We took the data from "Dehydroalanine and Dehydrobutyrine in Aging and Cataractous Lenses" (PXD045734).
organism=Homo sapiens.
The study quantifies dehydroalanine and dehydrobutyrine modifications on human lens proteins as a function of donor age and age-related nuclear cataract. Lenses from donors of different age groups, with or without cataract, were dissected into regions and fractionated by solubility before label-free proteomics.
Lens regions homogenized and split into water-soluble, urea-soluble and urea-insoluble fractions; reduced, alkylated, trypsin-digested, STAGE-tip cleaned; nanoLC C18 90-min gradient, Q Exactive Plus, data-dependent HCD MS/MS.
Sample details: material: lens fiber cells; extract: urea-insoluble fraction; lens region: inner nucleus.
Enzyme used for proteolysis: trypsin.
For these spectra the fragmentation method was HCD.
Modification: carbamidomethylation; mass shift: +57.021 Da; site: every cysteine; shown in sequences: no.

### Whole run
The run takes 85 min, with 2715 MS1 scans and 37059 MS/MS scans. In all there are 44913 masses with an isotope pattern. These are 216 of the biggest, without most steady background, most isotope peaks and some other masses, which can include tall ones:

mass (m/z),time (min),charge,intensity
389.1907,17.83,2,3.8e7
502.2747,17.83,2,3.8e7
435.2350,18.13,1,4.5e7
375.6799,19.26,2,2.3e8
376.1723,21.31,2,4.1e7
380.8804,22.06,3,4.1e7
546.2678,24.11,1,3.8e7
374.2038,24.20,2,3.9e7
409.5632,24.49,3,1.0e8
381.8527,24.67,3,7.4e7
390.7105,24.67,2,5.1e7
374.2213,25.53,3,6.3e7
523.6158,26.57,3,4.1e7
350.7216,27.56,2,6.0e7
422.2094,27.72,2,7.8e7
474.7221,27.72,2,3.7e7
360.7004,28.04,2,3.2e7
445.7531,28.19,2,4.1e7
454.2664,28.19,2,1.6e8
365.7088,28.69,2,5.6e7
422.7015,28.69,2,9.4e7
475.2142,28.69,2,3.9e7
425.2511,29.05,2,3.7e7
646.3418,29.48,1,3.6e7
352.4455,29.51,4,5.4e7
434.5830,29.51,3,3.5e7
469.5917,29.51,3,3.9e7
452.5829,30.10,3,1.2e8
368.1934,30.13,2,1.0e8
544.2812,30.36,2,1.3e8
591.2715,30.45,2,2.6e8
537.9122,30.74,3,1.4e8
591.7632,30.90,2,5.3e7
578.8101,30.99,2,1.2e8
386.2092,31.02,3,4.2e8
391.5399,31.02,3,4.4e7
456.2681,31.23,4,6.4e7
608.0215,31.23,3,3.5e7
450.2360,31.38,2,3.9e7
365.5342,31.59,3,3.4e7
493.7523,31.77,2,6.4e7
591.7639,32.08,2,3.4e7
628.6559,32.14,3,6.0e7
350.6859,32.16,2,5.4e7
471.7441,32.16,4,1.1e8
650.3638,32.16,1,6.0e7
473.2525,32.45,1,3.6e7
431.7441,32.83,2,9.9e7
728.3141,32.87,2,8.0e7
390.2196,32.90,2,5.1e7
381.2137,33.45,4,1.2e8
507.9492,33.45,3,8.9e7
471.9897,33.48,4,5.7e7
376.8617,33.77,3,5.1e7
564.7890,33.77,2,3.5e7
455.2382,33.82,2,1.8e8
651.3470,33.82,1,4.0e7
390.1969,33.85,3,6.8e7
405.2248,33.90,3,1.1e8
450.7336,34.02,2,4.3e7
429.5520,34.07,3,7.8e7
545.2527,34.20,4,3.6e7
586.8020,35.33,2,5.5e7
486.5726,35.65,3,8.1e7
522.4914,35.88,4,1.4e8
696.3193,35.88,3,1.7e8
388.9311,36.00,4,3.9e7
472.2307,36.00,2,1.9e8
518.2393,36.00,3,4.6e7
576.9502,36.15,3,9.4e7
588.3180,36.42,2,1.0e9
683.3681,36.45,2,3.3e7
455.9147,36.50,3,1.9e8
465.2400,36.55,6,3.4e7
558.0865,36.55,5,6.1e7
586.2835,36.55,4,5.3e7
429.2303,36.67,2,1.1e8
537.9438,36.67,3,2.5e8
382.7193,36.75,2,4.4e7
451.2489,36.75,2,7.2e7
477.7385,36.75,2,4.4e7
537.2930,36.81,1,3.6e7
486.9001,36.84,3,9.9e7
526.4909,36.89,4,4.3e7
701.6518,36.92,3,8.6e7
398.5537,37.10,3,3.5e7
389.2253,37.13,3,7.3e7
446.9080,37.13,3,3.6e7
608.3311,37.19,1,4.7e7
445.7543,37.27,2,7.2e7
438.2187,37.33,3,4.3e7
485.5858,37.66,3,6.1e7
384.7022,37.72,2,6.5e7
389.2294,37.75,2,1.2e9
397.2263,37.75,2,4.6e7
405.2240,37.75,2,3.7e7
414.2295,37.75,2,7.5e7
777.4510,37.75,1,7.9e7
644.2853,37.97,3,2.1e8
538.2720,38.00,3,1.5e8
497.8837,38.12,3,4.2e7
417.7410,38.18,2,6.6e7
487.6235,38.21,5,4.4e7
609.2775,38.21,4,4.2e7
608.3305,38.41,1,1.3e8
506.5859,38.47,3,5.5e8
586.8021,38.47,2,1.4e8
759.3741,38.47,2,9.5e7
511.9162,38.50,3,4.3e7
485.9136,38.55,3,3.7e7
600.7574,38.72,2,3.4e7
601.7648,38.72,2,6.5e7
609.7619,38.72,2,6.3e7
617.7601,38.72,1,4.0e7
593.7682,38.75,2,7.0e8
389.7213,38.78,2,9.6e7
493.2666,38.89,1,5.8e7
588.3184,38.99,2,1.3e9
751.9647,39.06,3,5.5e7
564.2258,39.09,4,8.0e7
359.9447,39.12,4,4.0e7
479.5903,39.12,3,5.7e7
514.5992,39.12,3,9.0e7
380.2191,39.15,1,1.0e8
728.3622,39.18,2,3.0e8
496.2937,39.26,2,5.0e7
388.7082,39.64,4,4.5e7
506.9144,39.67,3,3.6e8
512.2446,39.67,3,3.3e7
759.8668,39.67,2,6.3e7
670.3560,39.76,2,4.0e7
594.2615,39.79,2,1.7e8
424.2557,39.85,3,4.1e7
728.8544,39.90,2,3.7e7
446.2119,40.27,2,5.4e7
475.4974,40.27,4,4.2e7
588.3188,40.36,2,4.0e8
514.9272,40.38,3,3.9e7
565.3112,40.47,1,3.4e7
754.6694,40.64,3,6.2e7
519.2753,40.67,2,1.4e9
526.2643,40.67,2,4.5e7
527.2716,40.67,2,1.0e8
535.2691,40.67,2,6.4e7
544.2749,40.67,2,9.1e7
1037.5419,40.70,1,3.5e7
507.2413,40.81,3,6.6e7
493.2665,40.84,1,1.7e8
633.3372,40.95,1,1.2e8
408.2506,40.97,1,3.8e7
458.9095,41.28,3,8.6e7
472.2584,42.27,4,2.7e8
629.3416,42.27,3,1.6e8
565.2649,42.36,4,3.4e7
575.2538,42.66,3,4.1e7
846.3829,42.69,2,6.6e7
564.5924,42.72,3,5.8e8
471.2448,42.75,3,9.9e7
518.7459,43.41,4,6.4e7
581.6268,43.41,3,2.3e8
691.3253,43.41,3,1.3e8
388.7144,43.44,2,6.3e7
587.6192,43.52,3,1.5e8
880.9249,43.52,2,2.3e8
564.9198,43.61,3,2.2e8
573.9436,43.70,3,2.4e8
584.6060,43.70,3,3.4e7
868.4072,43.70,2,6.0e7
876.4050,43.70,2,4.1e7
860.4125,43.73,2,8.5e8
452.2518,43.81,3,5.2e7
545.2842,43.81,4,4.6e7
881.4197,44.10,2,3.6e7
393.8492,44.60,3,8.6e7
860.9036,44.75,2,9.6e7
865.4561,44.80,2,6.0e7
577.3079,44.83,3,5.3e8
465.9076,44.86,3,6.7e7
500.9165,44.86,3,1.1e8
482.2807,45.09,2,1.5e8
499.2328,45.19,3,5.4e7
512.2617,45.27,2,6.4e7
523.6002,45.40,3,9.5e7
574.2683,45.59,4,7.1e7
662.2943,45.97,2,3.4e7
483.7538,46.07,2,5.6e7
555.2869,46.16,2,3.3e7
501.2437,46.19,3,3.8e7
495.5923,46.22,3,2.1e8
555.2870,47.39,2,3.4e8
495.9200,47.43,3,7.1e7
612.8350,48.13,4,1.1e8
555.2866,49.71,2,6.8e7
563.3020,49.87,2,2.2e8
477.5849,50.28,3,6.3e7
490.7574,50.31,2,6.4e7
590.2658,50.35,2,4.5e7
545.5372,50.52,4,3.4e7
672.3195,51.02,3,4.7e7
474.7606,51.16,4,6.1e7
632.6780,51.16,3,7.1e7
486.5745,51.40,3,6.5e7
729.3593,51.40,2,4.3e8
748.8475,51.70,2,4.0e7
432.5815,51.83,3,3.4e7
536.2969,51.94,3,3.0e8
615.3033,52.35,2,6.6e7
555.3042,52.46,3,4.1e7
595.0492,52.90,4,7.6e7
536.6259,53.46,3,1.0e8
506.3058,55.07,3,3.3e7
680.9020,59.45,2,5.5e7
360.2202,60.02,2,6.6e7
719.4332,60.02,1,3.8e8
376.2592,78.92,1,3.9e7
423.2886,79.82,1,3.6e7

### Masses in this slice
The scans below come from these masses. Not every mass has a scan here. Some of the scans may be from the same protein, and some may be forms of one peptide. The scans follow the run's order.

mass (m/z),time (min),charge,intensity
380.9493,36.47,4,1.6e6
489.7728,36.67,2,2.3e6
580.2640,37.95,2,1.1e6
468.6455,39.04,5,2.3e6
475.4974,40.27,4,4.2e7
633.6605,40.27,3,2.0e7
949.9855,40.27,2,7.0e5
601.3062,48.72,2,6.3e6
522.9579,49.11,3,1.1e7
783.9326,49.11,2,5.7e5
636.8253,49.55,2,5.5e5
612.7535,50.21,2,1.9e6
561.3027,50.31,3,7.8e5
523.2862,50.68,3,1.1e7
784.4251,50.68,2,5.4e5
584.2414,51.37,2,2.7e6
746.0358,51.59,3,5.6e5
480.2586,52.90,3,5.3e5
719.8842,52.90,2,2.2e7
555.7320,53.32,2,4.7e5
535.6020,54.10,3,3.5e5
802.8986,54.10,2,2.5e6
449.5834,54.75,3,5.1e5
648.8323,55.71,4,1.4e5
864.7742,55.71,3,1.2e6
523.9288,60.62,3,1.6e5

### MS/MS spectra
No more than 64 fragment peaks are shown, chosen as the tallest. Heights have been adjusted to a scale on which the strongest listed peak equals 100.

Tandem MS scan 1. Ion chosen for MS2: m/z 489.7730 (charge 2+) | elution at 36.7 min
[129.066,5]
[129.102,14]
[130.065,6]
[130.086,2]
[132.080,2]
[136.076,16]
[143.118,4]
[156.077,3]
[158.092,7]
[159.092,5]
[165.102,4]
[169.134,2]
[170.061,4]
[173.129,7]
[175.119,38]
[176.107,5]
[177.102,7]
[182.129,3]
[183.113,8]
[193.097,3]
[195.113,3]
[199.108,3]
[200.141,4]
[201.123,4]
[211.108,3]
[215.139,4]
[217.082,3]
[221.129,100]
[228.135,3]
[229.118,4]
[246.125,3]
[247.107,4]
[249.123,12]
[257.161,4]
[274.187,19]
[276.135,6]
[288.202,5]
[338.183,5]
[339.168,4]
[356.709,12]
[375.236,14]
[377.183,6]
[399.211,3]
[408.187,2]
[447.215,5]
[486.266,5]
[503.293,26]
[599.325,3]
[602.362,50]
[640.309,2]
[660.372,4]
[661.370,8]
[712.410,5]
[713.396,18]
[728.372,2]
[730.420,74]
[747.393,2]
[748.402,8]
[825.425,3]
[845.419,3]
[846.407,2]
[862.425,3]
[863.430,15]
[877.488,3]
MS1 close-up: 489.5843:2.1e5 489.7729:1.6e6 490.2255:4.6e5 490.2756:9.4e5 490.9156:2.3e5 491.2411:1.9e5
Candidate: TFQVQSIR, 99%
Protein: Beta-crystallin A4 (CRYBA4, P53673)
Fragment ions: {"175.12": "y1 +R", "288.20": "y2 +I", "375.24": "y3 +S", "503.29": "y4 +Q", "602.36": "y5 +V", "730.42": "y6 +Q", "877.49": "y7 +F", "249.12": "b2 +TF", "377.18": "b3 +Q", "158.09": "y1-17", "486.27": "y4-17", "712.41": "y6-18", "713.40": "y6-17", "356.71": "y6-18^2", "221.13": "a2", "173.13": "SI-28 internal", "183.11": "SI-18 internal", "200.14": "QV-28 internal", "201.12": "SI internal", "228.14": "QV internal", "276.14": "FQ internal"}

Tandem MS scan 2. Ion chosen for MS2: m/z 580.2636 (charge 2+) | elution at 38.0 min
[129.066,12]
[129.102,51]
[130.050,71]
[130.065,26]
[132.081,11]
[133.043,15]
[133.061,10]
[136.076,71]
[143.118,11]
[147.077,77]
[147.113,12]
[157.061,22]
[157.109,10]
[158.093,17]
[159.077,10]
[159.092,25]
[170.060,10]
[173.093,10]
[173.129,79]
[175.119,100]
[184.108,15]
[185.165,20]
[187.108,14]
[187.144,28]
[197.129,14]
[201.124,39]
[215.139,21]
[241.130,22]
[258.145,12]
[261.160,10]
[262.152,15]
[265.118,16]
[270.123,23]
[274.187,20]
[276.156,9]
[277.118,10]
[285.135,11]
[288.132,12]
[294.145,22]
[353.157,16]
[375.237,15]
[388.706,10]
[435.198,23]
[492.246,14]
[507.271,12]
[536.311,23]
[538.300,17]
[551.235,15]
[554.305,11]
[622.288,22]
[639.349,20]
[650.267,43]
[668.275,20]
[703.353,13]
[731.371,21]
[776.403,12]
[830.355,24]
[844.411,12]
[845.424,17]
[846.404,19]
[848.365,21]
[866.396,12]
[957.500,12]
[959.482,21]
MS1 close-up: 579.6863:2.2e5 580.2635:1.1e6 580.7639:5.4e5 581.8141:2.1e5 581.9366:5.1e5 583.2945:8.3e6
Candidate: EWGSHAPTFQ, 50%
Protein: Beta-crystallin A4 (CRYBA4, P53673), if the peptide is right
Fragment ions: {"147.08": "y1 +Q", "294.15": "y2 +F", "492.25": "y4 +PT", "844.41": "y8", "668.28": "b6", "866.40": "b8 +PT", "129.07": "y1-18", "130.05": "y1-17", "277.12": "y2-17", "650.27": "b6-18", "848.37": "b8-18", "288.13": "a2", "353.16": "GSHA internal", "159.09": "imm(W)"}

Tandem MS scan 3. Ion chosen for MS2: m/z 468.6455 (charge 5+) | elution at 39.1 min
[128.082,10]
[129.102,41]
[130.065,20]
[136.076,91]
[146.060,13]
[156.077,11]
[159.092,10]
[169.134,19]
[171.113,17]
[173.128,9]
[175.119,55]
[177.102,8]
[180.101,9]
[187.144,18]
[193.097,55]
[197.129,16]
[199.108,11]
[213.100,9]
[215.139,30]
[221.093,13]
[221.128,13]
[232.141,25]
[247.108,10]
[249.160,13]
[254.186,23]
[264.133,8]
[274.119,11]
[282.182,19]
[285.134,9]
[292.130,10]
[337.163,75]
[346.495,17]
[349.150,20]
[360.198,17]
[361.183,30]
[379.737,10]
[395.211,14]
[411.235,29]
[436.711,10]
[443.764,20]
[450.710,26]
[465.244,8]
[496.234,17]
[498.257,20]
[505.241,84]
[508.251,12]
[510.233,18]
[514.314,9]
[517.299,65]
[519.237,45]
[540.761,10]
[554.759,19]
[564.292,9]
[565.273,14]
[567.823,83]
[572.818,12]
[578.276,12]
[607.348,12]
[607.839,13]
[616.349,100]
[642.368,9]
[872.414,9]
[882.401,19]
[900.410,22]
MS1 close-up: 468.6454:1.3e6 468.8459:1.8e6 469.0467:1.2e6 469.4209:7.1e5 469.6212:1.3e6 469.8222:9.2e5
Candidate: HFREWGSHAPTFQVQSIRR, 99%
Protein: Beta-crystallin A4 (CRYBA4, P53673)
Fragment ions: {"175.12": "y1 +R", "379.74": "y6^2", "443.76": "y7^2 +Q", "517.30": "y8^2 +F", "567.82": "y9^2 +T", "616.35": "y10^2 +P", "411.24": "y10^3", "285.13": "b2 +HF", "900.41": "b7", "450.71": "b7^2", "519.24": "b8^2 +H", "346.50": "b8^3", "554.76": "b9^2 +A", "514.31": "y4-17", "642.37": "y5-17", "607.35": "y10-18^2", "607.84": "y10-17^2", "882.40": "b7-18", "510.23": "b8-18^2", "872.41": "a7", "159.09": "imm(W)"}

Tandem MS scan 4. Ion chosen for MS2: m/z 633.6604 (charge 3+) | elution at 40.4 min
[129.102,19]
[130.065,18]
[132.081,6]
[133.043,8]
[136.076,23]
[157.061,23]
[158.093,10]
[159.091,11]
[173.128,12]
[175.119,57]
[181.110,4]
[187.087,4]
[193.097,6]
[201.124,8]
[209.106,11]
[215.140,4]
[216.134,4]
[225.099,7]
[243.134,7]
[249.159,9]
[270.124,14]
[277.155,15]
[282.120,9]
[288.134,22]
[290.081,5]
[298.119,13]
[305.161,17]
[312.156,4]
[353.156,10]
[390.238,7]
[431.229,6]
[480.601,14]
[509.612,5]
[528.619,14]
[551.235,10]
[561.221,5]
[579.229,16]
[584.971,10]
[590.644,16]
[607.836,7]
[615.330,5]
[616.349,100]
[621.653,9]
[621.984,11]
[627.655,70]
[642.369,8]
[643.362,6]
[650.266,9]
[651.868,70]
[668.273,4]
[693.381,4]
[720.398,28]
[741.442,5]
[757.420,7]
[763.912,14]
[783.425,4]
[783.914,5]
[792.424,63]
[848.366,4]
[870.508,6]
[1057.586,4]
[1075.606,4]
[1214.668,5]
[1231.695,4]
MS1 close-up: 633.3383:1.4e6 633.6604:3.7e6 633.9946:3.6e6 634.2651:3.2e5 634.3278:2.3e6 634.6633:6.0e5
Candidate: EWGSHAPTFQVQSIRR, 90%
Protein: Beta-crystallin A4 (CRYBA4, P53673)
Fragment ions: {"175.12": "y1 +R", "1231.70": "y10", "616.35": "y10^2", "651.87": "y11^2 +A", "720.40": "y12^2 +H", "763.91": "y13^2 +S", "509.61": "y13^3", "792.42": "y14^2 +G", "528.62": "y14^3", "590.64": "y15^3 +W", "668.27": "b6", "158.09": "y1-17", "642.37": "y5-17", "741.44": "y6-17", "1214.67": "y10-17", "607.84": "y10-17^2", "783.43": "y14-18^2", "783.91": "y14-17^2", "298.12": "b2-18", "579.23": "b5-18", "650.27": "b6-18", "848.37": "b8-18", "288.13": "a2", "627.66": "p-18^3", "173.13": "SI-28 internal", "201.12": "SI internal", "225.10": "SH internal", "282.12": "GSH internal", "353.16": "GSHA internal", "159.09": "imm(W)"}

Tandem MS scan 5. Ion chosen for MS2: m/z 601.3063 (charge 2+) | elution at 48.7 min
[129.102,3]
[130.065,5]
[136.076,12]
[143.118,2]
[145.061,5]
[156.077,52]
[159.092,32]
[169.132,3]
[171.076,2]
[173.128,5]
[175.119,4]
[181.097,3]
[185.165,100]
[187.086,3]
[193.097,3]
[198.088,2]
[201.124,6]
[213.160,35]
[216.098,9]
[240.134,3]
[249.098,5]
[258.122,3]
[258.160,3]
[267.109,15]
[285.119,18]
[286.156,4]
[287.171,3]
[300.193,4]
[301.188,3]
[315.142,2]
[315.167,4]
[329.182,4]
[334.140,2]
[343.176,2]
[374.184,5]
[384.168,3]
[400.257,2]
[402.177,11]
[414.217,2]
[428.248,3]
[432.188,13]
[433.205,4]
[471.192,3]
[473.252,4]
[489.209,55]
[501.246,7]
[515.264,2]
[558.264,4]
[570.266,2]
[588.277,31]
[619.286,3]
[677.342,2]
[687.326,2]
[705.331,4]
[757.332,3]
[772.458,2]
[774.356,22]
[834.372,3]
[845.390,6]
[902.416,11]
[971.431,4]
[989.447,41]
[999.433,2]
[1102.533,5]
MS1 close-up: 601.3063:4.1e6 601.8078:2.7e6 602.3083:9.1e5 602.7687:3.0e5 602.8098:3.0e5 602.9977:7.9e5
Candidate: VLSGAWVGFEH, 99%
Protein: Beta-crystallin A4 (CRYBA4, P53673)
Fragment ions: {"156.08": "y1 +H", "285.12": "y2 +E", "432.19": "y3 +F", "489.21": "y4 +G", "588.28": "y5 +V", "774.36": "y6 +W", "845.39": "y7 +A", "902.42": "y8 +G", "989.45": "y9 +S", "1102.53": "y10 +L", "213.16": "b2 +VL", "300.19": "b3 +S", "428.25": "b5 +GA", "267.11": "y2-18", "570.27": "y5-18", "971.43": "y9-18", "185.17": "a2", "400.26": "a5", "145.06": "SG internal", "173.13": "LS-28 internal", "198.09": "SGA-18 internal", "201.12": "LS internal", "216.10": "SGA internal", "258.12": "AW internal", "258.16": "WV-28 internal", "286.16": "WV internal", "329.18": "LSGA internal", "334.14": "GFE internal", "343.18": "WVG internal", "402.18": "SGAW internal", "414.22": "GAWV internal", "433.21": "VGFE internal", "159.09": "imm(W)"}

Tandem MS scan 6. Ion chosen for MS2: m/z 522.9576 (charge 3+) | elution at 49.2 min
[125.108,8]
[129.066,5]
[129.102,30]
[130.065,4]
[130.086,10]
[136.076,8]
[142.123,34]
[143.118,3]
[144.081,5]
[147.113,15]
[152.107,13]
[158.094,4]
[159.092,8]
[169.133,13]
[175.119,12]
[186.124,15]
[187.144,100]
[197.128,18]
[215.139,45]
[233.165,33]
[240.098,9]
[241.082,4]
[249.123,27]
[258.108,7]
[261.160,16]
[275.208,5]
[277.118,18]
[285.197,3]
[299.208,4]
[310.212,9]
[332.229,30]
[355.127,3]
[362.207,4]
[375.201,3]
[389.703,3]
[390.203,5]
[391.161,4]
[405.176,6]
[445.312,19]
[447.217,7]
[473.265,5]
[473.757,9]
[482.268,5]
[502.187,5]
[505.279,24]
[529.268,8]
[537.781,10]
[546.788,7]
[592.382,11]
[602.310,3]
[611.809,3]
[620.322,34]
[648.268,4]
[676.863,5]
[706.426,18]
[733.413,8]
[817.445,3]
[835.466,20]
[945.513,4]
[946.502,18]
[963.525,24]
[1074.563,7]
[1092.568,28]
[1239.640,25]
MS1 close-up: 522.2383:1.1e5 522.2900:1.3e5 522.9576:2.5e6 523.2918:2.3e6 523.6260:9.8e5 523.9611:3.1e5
Candidate: LTIFEQENFLGKK, 99%
Protein: Beta-crystallin A4 (CRYBA4, P53673)
Fragment ions: {"147.11": "y1 +K", "275.21": "y2 +K", "332.23": "y3 +G", "445.31": "y4 +L", "592.38": "y5 +F", "706.43": "y6 +N", "835.47": "y7 +E", "963.53": "y8 +Q", "482.27": "y8^2", "1092.57": "y9 +E", "546.79": "y9^2", "1239.64": "y10 +F", "620.32": "y10^2", "676.86": "y11^2 +I", "215.14": "b2 +LT", "129.10": "y1-18", "130.09": "y1-17", "945.51": "y8-18", "946.50": "y8-17", "473.27": "y8-18^2", "473.76": "y8-17^2", "1074.56": "y9-18", "537.78": "y9-18^2", "611.81": "y10-17^2", "197.13": "b2-18", "310.21": "b3-18", "187.14": "a2", "186.12": "GK internal", "233.17": "IF-28 internal", "240.10": "EQ-18 internal", "249.12": "FE-28 internal", "258.11": "EQ internal", "261.16": "IF internal", "277.12": "FE internal", "299.21": "LGK internal", "362.21": "TIF internal", "375.20": "NFL internal", "390.20": "IFE internal", "391.16": "ENF internal", "405.18": "FEQ internal"}

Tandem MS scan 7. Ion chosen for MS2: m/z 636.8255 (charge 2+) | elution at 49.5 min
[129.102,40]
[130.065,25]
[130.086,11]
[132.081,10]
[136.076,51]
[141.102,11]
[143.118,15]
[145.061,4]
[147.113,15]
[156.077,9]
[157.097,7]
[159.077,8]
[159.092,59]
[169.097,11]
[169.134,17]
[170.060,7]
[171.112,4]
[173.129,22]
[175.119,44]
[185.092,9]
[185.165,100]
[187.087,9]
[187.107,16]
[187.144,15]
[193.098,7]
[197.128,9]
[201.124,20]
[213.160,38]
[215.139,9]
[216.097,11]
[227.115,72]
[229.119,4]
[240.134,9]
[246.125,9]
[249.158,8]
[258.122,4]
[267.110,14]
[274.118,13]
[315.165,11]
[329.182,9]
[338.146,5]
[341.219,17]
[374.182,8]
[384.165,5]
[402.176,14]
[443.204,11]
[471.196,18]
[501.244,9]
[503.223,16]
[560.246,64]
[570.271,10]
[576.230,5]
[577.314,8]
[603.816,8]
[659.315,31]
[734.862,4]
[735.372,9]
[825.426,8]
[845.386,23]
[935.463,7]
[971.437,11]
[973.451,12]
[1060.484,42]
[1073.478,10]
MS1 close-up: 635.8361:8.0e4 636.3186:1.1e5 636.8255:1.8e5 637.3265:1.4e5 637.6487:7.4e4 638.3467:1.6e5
Compared with scan 5, this peptide measures about 71.04 Da heavier. The peaks in common include scan 5's b2. Moved by the same mass: that scan's y1 to 227.12 (y2 here), y3 to 503.22 (y4 here), y4 to 560.25 (y5 here), y5 to 659.32 (y6 here), y6 to 845.39 (y7 here).
Candidate: VLSGAWVGFEHA, 99%
Protein: Beta-crystallin A4 (CRYBA4, P53673)
Fragment ions: {"227.12": "y2 +HA", "503.22": "y4 +FE", "560.25": "y5 +G", "659.32": "y6 +V", "845.39": "y7 +W", "973.45": "y9 +GA", "1060.48": "y10 +S", "213.16": "b2 +VL", "338.15": "y3-18", "185.17": "a2", "129.10": "VG-28 internal", "145.06": "SG internal", "157.10": "VG internal", "173.13": "LS-28 internal", "201.12": "LS internal", "216.10": "SGA internal", "258.12": "AW internal", "267.11": "EH internal", "329.18": "LSGA internal", "402.18": "SGAW internal", "471.20": "GFEH internal", "159.09": "imm(W)"}

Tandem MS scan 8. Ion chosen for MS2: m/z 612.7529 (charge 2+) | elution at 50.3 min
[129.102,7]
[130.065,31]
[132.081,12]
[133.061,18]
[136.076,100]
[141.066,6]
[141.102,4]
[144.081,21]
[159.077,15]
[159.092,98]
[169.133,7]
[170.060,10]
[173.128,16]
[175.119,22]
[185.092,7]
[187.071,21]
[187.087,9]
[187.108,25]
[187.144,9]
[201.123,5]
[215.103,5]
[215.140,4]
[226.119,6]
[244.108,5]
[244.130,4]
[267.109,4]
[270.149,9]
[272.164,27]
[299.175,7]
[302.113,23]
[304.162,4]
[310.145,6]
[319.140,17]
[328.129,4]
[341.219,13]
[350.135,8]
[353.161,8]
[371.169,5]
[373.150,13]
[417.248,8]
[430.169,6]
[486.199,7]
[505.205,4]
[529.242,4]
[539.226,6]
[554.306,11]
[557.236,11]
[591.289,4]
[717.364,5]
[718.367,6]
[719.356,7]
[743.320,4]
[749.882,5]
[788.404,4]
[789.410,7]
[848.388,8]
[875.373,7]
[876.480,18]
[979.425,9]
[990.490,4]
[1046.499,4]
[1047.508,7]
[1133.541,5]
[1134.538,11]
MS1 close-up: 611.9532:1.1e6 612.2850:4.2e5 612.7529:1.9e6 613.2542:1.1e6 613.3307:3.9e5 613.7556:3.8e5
Candidate: GEYPSWDAWGG, 70%
Protein: Beta-crystallin A4 (CRYBA4, P53673), if the peptide is right
Fragment ions: {"133.06": "y2 +GG", "319.14": "y3 +W", "505.21": "y5 +DA", "875.37": "y8 +PSW", "187.07": "b2 +GE", "350.14": "b3 +Y", "159.08": "a2", "353.16": "PSW-18 internal", "371.17": "PSW internal", "373.15": "WDA internal", "430.17": "DAWG internal", "486.20": "PSWD internal", "557.24": "PSWDA internal", "743.32": "PSWDAW internal", "136.08": "imm(Y)", "159.09": "imm(W)"}

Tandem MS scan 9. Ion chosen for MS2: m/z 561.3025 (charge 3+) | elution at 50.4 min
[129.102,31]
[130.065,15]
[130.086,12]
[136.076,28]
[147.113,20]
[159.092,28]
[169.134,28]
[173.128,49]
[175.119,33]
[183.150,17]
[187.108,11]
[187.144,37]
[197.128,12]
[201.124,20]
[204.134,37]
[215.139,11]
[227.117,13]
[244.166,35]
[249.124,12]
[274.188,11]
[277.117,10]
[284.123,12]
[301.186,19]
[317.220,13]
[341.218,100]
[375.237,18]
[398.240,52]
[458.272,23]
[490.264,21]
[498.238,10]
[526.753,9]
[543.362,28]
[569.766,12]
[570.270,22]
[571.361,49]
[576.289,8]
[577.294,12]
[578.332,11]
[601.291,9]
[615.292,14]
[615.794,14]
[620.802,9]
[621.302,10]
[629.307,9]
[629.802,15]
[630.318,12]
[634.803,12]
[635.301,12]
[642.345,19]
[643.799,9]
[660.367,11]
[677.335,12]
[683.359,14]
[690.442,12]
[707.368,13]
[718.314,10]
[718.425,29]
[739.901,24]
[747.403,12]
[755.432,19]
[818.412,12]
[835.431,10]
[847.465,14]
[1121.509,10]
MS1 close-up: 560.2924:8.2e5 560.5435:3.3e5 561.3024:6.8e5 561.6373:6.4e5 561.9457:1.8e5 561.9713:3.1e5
Candidate: SRLTIFEQENFLGK, 99%
Protein: Beta-crystallin A4 (CRYBA4, P53673)
Fragment ions: {"147.11": "y1 +K", "204.13": "y2 +G", "317.22": "y3 +L", "578.33": "y5 +NF", "707.37": "y6 +E", "835.43": "y7 +Q", "458.27": "b4", "571.36": "b5 +I", "718.43": "b6 +F", "847.47": "b7 +E", "129.10": "y1-18", "130.09": "y1-17", "187.11": "y2-17", "818.41": "y7-17", "227.12": "b2-17", "601.29": "b10-17^2", "543.36": "a5"}

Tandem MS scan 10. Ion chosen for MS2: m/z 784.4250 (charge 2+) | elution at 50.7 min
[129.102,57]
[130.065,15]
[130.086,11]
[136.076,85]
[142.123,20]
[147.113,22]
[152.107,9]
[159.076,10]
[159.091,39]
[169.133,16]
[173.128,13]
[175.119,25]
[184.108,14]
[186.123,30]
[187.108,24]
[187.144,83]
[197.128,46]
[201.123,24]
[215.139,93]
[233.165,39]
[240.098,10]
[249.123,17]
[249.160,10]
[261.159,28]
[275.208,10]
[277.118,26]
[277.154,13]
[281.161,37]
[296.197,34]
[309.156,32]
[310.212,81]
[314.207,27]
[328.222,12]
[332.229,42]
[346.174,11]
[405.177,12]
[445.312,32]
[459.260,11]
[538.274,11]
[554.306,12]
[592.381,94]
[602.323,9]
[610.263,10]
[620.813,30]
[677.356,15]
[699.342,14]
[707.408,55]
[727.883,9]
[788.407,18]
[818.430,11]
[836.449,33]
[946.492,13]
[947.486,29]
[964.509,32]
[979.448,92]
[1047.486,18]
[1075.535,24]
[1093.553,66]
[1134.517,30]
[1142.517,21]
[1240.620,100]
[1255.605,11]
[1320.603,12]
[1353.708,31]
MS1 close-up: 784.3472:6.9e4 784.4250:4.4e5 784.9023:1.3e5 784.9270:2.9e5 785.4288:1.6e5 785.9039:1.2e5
Compared with scan 6, the neutral mass is about 0.98 Da heavier. Recurring here: scan 6's b2, y1, y2, y3, y4 and y5. Moved by the same mass: that scan's y6 to 707.41, y7 to 836.45, y8 to 964.51, y9 to 1093.55, y10 to 1240.62.
Candidate: LTIFEQEN[Deamidated]FLGKK, 99%
Protein: Beta-crystallin A4 (CRYBA4, P53673)
Fragment ions: {"147.11": "y1 +K", "275.21": "y2 +K", "332.23": "y3 +G", "445.31": "y4 +L", "592.38": "y5 +F", "707.41": "y6 +N[Deamidated]", "836.45": "y7 +E", "964.51": "y8 +Q", "1093.55": "y9 +E", "1240.62": "y10 +F", "620.81": "y10^2", "1353.71": "y11 +I", "677.36": "y11^2", "727.88": "y12^2 +T", "215.14": "b2 +LT", "328.22": "b3 +I", "129.10": "y1-18", "130.09": "y1-17", "946.49": "y8-18", "947.49": "y8-17", "1075.54": "y9-18", "538.27": "y9-18^2", "197.13": "b2-18", "310.21": "b3-18", "187.14": "a2", "186.12": "GK internal", "233.17": "IF-28 internal", "249.12": "FE-28 internal", "261.16": "IF internal", "277.12": "FE internal", "405.18": "FEQ internal"}

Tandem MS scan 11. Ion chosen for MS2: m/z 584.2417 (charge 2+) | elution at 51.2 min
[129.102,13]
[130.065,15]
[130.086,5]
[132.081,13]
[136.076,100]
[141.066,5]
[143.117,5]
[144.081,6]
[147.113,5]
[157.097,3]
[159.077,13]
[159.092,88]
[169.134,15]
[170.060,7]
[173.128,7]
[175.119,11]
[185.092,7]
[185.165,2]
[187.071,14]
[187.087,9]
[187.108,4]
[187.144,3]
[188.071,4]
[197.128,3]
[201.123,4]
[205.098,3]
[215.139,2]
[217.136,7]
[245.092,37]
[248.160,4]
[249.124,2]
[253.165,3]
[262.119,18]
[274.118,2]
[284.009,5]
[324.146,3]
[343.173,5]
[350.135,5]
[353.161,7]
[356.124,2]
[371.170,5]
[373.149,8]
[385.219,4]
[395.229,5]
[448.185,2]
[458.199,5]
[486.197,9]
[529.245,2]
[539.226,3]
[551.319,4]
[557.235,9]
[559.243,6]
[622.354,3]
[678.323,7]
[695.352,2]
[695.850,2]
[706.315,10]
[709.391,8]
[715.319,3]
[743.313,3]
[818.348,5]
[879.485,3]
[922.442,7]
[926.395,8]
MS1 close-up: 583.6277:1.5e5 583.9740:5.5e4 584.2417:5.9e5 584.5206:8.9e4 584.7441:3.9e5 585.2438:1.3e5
Candidate: GEYPSWDAWG, 40%
Protein: Beta-crystallin A4 (CRYBA4, P53673), if the peptide is right
Fragment ions: {"262.12": "y2 +WG", "448.19": "y4 +DA", "818.35": "y7 +PSW", "187.07": "b2 +GE", "350.14": "b3 +Y", "159.08": "a2", "157.10": "PS-28 internal", "185.09": "PS internal", "274.12": "SW internal", "353.16": "PSW-18 internal", "371.17": "PSW internal", "373.15": "WDA internal", "486.20": "PSWD internal", "557.24": "PSWDA internal", "743.31": "PSWDAW internal", "136.08": "imm(Y)", "159.09": "imm(W)"}

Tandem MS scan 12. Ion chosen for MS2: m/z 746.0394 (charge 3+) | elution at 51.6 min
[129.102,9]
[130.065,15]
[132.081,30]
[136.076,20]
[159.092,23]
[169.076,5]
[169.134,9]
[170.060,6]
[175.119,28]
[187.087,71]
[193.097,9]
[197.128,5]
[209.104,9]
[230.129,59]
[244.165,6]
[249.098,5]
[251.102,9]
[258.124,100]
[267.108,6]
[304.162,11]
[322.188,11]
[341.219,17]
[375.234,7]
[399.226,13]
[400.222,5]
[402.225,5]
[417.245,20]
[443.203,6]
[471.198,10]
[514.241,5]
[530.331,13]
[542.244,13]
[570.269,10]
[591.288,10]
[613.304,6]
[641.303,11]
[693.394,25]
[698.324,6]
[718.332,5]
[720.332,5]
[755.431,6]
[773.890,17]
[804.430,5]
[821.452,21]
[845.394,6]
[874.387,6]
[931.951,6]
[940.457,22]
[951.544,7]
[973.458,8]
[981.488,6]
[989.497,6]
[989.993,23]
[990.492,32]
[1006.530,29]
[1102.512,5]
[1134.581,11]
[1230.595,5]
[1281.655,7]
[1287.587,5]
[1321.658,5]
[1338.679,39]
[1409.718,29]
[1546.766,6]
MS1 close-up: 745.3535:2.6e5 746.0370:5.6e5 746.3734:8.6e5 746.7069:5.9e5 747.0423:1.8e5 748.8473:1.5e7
Candidate: AWVGFEHAGFQGQQYILER, 98%
Protein: Beta-crystallin A4 (CRYBA4, P53673)
Fragment ions: {"175.12": "y1 +R", "304.16": "y2 +E", "417.25": "y3 +L", "530.33": "y4 +I", "693.39": "y5 +Y", "821.45": "y6 +Q", "1006.53": "y8 +GQ", "1134.58": "y9 +Q", "1281.66": "y10 +F", "1338.68": "y11 +G", "1409.72": "y12 +A", "1546.77": "y13 +H", "773.89": "y13^2", "940.46": "y16^2 +GFE", "989.99": "y17^2 +V", "258.12": "b2 +AW", "1102.51": "b10", "1287.59": "b12 +QG", "400.22": "y3-17", "804.43": "y6-17", "402.23": "y6-18^2", "989.50": "y8-17", "1321.66": "y11-17", "931.95": "y16-17^2", "981.49": "y17-17^2", "230.13": "a2", "209.10": "HA internal", "249.10": "EH-18 internal", "267.11": "EH internal", "471.20": "GFEH internal", "136.08": "imm(Y)", "159.09": "imm(W)", "990.49": "y17^2 iso1"}

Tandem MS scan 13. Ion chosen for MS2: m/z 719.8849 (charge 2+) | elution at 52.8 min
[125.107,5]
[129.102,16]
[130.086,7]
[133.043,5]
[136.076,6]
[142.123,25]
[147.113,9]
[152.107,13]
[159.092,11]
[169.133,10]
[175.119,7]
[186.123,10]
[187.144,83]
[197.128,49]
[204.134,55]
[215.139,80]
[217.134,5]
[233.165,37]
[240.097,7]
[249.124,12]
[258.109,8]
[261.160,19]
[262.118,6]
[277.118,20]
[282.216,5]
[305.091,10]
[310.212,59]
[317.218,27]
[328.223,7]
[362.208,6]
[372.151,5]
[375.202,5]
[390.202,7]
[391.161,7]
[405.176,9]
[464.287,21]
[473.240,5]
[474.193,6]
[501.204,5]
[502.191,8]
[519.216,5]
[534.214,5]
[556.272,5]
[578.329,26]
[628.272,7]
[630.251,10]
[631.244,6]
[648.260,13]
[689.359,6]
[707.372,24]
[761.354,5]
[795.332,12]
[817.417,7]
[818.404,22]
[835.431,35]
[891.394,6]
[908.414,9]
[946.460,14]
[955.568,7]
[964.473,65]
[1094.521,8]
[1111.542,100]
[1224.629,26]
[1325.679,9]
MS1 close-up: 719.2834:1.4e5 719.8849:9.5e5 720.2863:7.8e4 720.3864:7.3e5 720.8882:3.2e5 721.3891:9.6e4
Compared with scan 6, the neutral mass is about 128.10 Da lighter. Shared peaks include that scan's b2 and y1. Shifted by that mass: that scan's y3 to 204.13 (y2 here), y4 to 317.22 (y3 here), y5 to 464.29 (y4 here), y6 to 578.33 (y5 here), y7 to 707.37 (y6 here).
Candidate: LTIFEQENFLGK, 99%
Protein: Beta-crystallin A4 (CRYBA4, P53673)
Fragment ions: {"147.11": "y1 +K", "204.13": "y2 +G", "317.22": "y3 +L", "464.29": "y4 +F", "578.33": "y5 +N", "707.37": "y6 +E", "835.43": "y7 +Q", "964.47": "y8 +E", "1111.54": "y9 +F", "556.27": "y9^2", "1224.63": "y10 +I", "1325.68": "y11 +T", "215.14": "b2 +LT", "328.22": "b3 +I", "129.10": "y1-18", "130.09": "y1-17", "186.12": "y2-18", "689.36": "y6-18", "817.42": "y7-18", "818.40": "y7-17", "946.46": "y8-18", "1094.52": "y9-17", "197.13": "b2-18", "310.21": "b3-18", "187.14": "a2", "233.17": "IF-28 internal", "240.10": "EQ-18 internal", "249.12": "FE-28 internal", "258.11": "EQ internal", "261.16": "IF internal", "262.12": "NF internal", "277.12": "FE internal", "362.21": "TIF internal", "372.15": "QEN internal", "375.20": "NFL internal", "390.20": "IFE internal", "391.16": "ENF internal", "405.18": "FEQ internal"}

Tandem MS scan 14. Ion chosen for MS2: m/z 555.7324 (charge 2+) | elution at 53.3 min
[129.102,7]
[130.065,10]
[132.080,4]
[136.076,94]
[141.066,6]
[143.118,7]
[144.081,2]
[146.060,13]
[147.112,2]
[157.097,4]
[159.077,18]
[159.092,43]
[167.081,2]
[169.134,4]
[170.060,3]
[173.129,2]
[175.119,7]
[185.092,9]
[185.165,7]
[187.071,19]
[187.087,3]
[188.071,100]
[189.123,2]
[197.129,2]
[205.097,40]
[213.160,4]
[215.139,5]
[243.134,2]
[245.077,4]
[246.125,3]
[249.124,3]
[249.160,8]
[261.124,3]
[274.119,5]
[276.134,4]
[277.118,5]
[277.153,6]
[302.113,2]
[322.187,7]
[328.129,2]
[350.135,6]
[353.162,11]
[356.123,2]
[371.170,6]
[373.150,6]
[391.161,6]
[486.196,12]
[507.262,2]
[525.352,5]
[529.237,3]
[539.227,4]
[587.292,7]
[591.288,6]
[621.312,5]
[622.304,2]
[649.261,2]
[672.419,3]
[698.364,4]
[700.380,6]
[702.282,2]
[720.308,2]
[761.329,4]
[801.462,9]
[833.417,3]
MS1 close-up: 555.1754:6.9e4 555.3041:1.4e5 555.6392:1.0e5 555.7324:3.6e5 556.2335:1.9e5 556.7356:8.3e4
Candidate: GEYPSWDAW, 98%
Protein: Beta-crystallin A4 (CRYBA4, P53673)
Fragment ions: {"205.10": "y1 +W", "276.13": "y2 +A", "391.16": "y3 +D", "761.33": "y6 +PSW", "187.07": "b2 +GE", "350.14": "b3 +Y", "187.09": "y1-18", "373.15": "y3-18", "702.28": "b6-18", "159.08": "a2", "157.10": "PS-28 internal", "167.08": "PS-18 internal", "185.09": "PS internal", "246.13": "SW-28 internal", "261.12": "YP internal", "274.12": "SW internal", "302.11": "WD internal", "353.16": "PSW-18 internal", "371.17": "PSW internal", "486.20": "PSWD internal", "136.08": "imm(Y)", "159.09": "imm(W)"}

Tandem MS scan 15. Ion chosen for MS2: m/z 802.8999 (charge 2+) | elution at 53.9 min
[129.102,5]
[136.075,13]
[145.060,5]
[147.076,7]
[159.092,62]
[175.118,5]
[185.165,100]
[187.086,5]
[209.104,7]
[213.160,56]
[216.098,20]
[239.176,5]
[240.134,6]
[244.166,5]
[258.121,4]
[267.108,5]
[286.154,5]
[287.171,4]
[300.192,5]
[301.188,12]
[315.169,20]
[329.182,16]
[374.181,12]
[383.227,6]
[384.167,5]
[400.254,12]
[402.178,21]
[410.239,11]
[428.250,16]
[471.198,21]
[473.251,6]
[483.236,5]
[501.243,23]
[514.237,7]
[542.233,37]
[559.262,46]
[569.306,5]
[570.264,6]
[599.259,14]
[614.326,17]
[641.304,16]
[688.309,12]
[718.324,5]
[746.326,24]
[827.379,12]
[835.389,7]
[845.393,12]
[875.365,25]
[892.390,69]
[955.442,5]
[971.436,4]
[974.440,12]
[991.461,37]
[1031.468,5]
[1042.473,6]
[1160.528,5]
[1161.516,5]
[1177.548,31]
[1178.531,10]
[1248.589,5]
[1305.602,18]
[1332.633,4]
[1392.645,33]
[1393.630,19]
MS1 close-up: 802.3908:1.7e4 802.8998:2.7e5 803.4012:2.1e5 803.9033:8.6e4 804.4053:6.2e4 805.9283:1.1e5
Relative to scan 7, the neutral mass is about 332.15 Da heavier. Recurring here: scan 7's b2. Moved by the same mass: that scan's y2 to 559.26 (y5 here), y4 to 835.39 (y7 here), y5 to 892.39 (y8 here), y6 to 991.46 (y9 here), y7 to 1177.55 (y10 here).
Candidate: VLSGAWVGFEHAGFQ, 99%
Protein: Beta-crystallin A4 (CRYBA4, P53673)
Fragment ions: {"147.08": "y1 +Q", "559.26": "y5", "688.31": "y6 +E", "835.39": "y7 +F", "892.39": "y8 +G", "991.46": "y9 +V", "1177.55": "y10 +W", "1248.59": "y11 +A", "1305.60": "y12 +G", "1392.65": "y13 +S", "213.16": "b2 +VL", "300.19": "b3 +S", "428.25": "b5 +GA", "614.33": "b6 +W", "542.23": "y5-17", "875.37": "y8-17", "974.44": "y9-17", "1160.53": "y10-17", "410.24": "b5-18", "185.17": "a2", "400.25": "a5", "145.06": "SG internal", "209.10": "HA internal", "216.10": "SGA internal", "258.12": "AW internal", "267.11": "EH internal", "286.15": "WV internal", "329.18": "LSGA internal", "402.18": "SGAW internal", "471.20": "GFEH internal", "159.09": "imm(W)"}

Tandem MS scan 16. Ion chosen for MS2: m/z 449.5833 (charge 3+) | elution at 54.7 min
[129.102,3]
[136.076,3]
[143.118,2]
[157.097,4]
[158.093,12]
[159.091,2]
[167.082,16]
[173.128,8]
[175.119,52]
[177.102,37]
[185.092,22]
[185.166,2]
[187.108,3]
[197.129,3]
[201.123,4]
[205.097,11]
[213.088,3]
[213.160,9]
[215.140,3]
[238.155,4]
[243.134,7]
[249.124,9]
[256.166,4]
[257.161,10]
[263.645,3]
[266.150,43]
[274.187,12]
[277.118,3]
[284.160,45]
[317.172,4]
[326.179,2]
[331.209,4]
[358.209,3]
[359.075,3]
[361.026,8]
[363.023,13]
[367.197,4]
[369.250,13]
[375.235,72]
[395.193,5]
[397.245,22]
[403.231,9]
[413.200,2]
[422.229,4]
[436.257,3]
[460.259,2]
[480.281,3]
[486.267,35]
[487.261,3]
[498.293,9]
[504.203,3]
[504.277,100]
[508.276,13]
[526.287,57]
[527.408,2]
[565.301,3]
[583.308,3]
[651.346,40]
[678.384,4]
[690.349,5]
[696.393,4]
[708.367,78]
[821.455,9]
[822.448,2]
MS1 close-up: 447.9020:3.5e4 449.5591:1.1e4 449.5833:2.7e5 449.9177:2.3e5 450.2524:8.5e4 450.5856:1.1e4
Candidate: PSVLELGFETVR, 99%
Protein: Beta-crystallin A4 (CRYBA4, P53673)
Fragment ions: {"175.12": "y1 +R", "274.19": "y2 +V", "375.24": "y3 +T", "504.28": "y4 +E", "651.35": "y5 +F", "326.18": "y5^2", "708.37": "y6 +G", "821.46": "y7 +L", "185.09": "b2 +PS", "284.16": "b3 +V", "397.25": "b4 +L", "526.29": "b5 +E", "696.39": "b7 +LG", "158.09": "y1-17", "257.16": "y2-17", "358.21": "y3-17", "486.27": "y4-18", "317.17": "y5-18^2", "167.08": "b2-18", "266.15": "b3-18", "508.28": "b5-18", "678.38": "b7-18", "157.10": "a2", "256.17": "a3", "369.25": "a4", "498.29": "a5", "173.13": "TV-28 internal", "177.10": "GF-28 internal", "185.17": "VL-28 internal", "187.11": "SV internal", "201.12": "TV internal", "205.10": "GF internal", "213.16": "VL internal", "215.14": "LE-28 internal", "243.13": "LE internal", "249.12": "FE-28 internal", "277.12": "FE internal"}

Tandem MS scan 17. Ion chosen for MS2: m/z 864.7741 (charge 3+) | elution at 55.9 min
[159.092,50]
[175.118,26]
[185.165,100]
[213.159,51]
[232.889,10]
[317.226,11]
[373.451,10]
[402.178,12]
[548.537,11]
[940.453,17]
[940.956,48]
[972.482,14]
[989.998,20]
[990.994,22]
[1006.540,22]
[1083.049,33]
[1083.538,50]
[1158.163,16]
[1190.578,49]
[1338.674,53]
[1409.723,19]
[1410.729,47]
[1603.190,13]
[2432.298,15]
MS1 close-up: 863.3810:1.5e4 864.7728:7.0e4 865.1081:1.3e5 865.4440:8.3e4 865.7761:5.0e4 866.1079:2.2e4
Against scan 12, the neutral mass is about 356.20 Da heavier. Shared peaks include that scan's y1, y8, y11, y12, y16^2 and y17^2.
Candidate: VLSGAWVGFEHAGFQGQQYILER, 90%
Protein: Beta-crystallin A4 (CRYBA4, P53673)
Fragment ions: {"175.12": "y1 +R", "1006.54": "y8", "1338.67": "y11 +GFQ", "1409.72": "y12 +A", "940.45": "y16^2", "990.00": "y17^2 +V", "1083.05": "y18^2 +W", "1190.58": "y21^2 +SGA", "213.16": "b2 +VL", "185.17": "a2", "402.18": "SGAW internal", "159.09": "imm(W)"}

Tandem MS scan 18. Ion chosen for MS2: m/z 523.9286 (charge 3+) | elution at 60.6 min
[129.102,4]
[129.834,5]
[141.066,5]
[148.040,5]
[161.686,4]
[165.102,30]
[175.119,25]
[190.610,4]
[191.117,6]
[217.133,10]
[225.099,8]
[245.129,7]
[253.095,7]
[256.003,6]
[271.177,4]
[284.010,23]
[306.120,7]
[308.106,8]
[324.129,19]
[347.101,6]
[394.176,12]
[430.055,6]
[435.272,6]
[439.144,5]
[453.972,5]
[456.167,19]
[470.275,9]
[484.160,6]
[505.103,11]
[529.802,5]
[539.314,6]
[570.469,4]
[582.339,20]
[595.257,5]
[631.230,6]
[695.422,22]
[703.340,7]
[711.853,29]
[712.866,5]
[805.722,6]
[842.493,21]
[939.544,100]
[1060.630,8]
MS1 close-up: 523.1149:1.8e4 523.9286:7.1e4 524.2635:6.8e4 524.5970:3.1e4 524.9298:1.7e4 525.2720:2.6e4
Candidate: FCADHPFLFFIR, 99%
Protein: Serpin B9 (SERPINB9, P50453) (or a close relative)
Fragment ions: {"175.12": "y1 +R", "435.27": "y3 +FI", "582.34": "y4 +F", "695.42": "y5 +L", "842.49": "y6 +F", "939.54": "y7 +P", "470.28": "y7^2", "711.85": "y11^2", "308.11": "b2 +FC", "631.23": "b5 +ADH", "271.18": "y2-17", "703.34": "y11-17^2", "217.13": "PF-28 internal", "225.10": "DH-28 internal", "245.13": "PF internal", "253.10": "DH internal", "324.13": "ADH internal", "347.10": "CAD internal", "484.16": "CADH internal"}

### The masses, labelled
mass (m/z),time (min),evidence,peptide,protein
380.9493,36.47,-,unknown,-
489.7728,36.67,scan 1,TFQVQSIR,CRYBA4
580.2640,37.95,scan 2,EWGSHAPTFQ (only a guess),"CRYBA4, if the peptide is right"
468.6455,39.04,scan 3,HFREWGSHAPTFQVQSIRR,CRYBA4
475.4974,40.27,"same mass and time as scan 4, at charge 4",EWGSHAPTFQVQSIRR,CRYBA4
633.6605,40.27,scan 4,EWGSHAPTFQVQSIRR,CRYBA4
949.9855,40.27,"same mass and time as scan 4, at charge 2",EWGSHAPTFQVQSIRR,CRYBA4
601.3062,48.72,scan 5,VLSGAWVGFEH,CRYBA4
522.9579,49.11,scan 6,LTIFEQENFLGKK,CRYBA4
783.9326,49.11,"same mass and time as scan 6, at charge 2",LTIFEQENFLGKK,CRYBA4
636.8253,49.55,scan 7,VLSGAWVGFEHA,CRYBA4
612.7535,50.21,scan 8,GEYPSWDAWGG (uncertain),"CRYBA4, if the peptide is right"
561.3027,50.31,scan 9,SRLTIFEQENFLGK,CRYBA4
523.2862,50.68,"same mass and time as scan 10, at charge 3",LTIFEQEN[Deamidated]FLGKK,CRYBA4
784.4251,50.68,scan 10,LTIFEQEN[Deamidated]FLGKK,CRYBA4
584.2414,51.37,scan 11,GEYPSWDAWG (only a guess),"CRYBA4, if the peptide is right"
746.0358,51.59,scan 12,AWVGFEHAGFQGQQYILER,CRYBA4
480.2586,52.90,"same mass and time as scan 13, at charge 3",LTIFEQENFLGK,CRYBA4
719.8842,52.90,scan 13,LTIFEQENFLGK,CRYBA4
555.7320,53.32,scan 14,GEYPSWDAW,CRYBA4
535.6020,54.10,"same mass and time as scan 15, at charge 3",VLSGAWVGFEHAGFQ,CRYBA4
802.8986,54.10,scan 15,VLSGAWVGFEHAGFQ,CRYBA4
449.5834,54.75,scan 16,PSVLELGFETVR,CRYBA4
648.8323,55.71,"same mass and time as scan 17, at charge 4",VLSGAWVGFEHAGFQGQQYILER,CRYBA4
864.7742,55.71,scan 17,VLSGAWVGFEHAGFQGQQYILER,CRYBA4
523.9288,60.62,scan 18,FCADHPFLFFIR,SERPINB9 (or a close relative)

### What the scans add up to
- Scans 1, 3, 4, 5, 6, 7, 9, 10, 12, 13, 14, 15, 16 and 17: 13 peptides of Beta-crystallin A4 (CRYBA4, P53673). These scans cover residues 34-45, 49-80, 105-119 and 175-193 of its 196 residues. Scans 2, 8 and 11 may belong here too.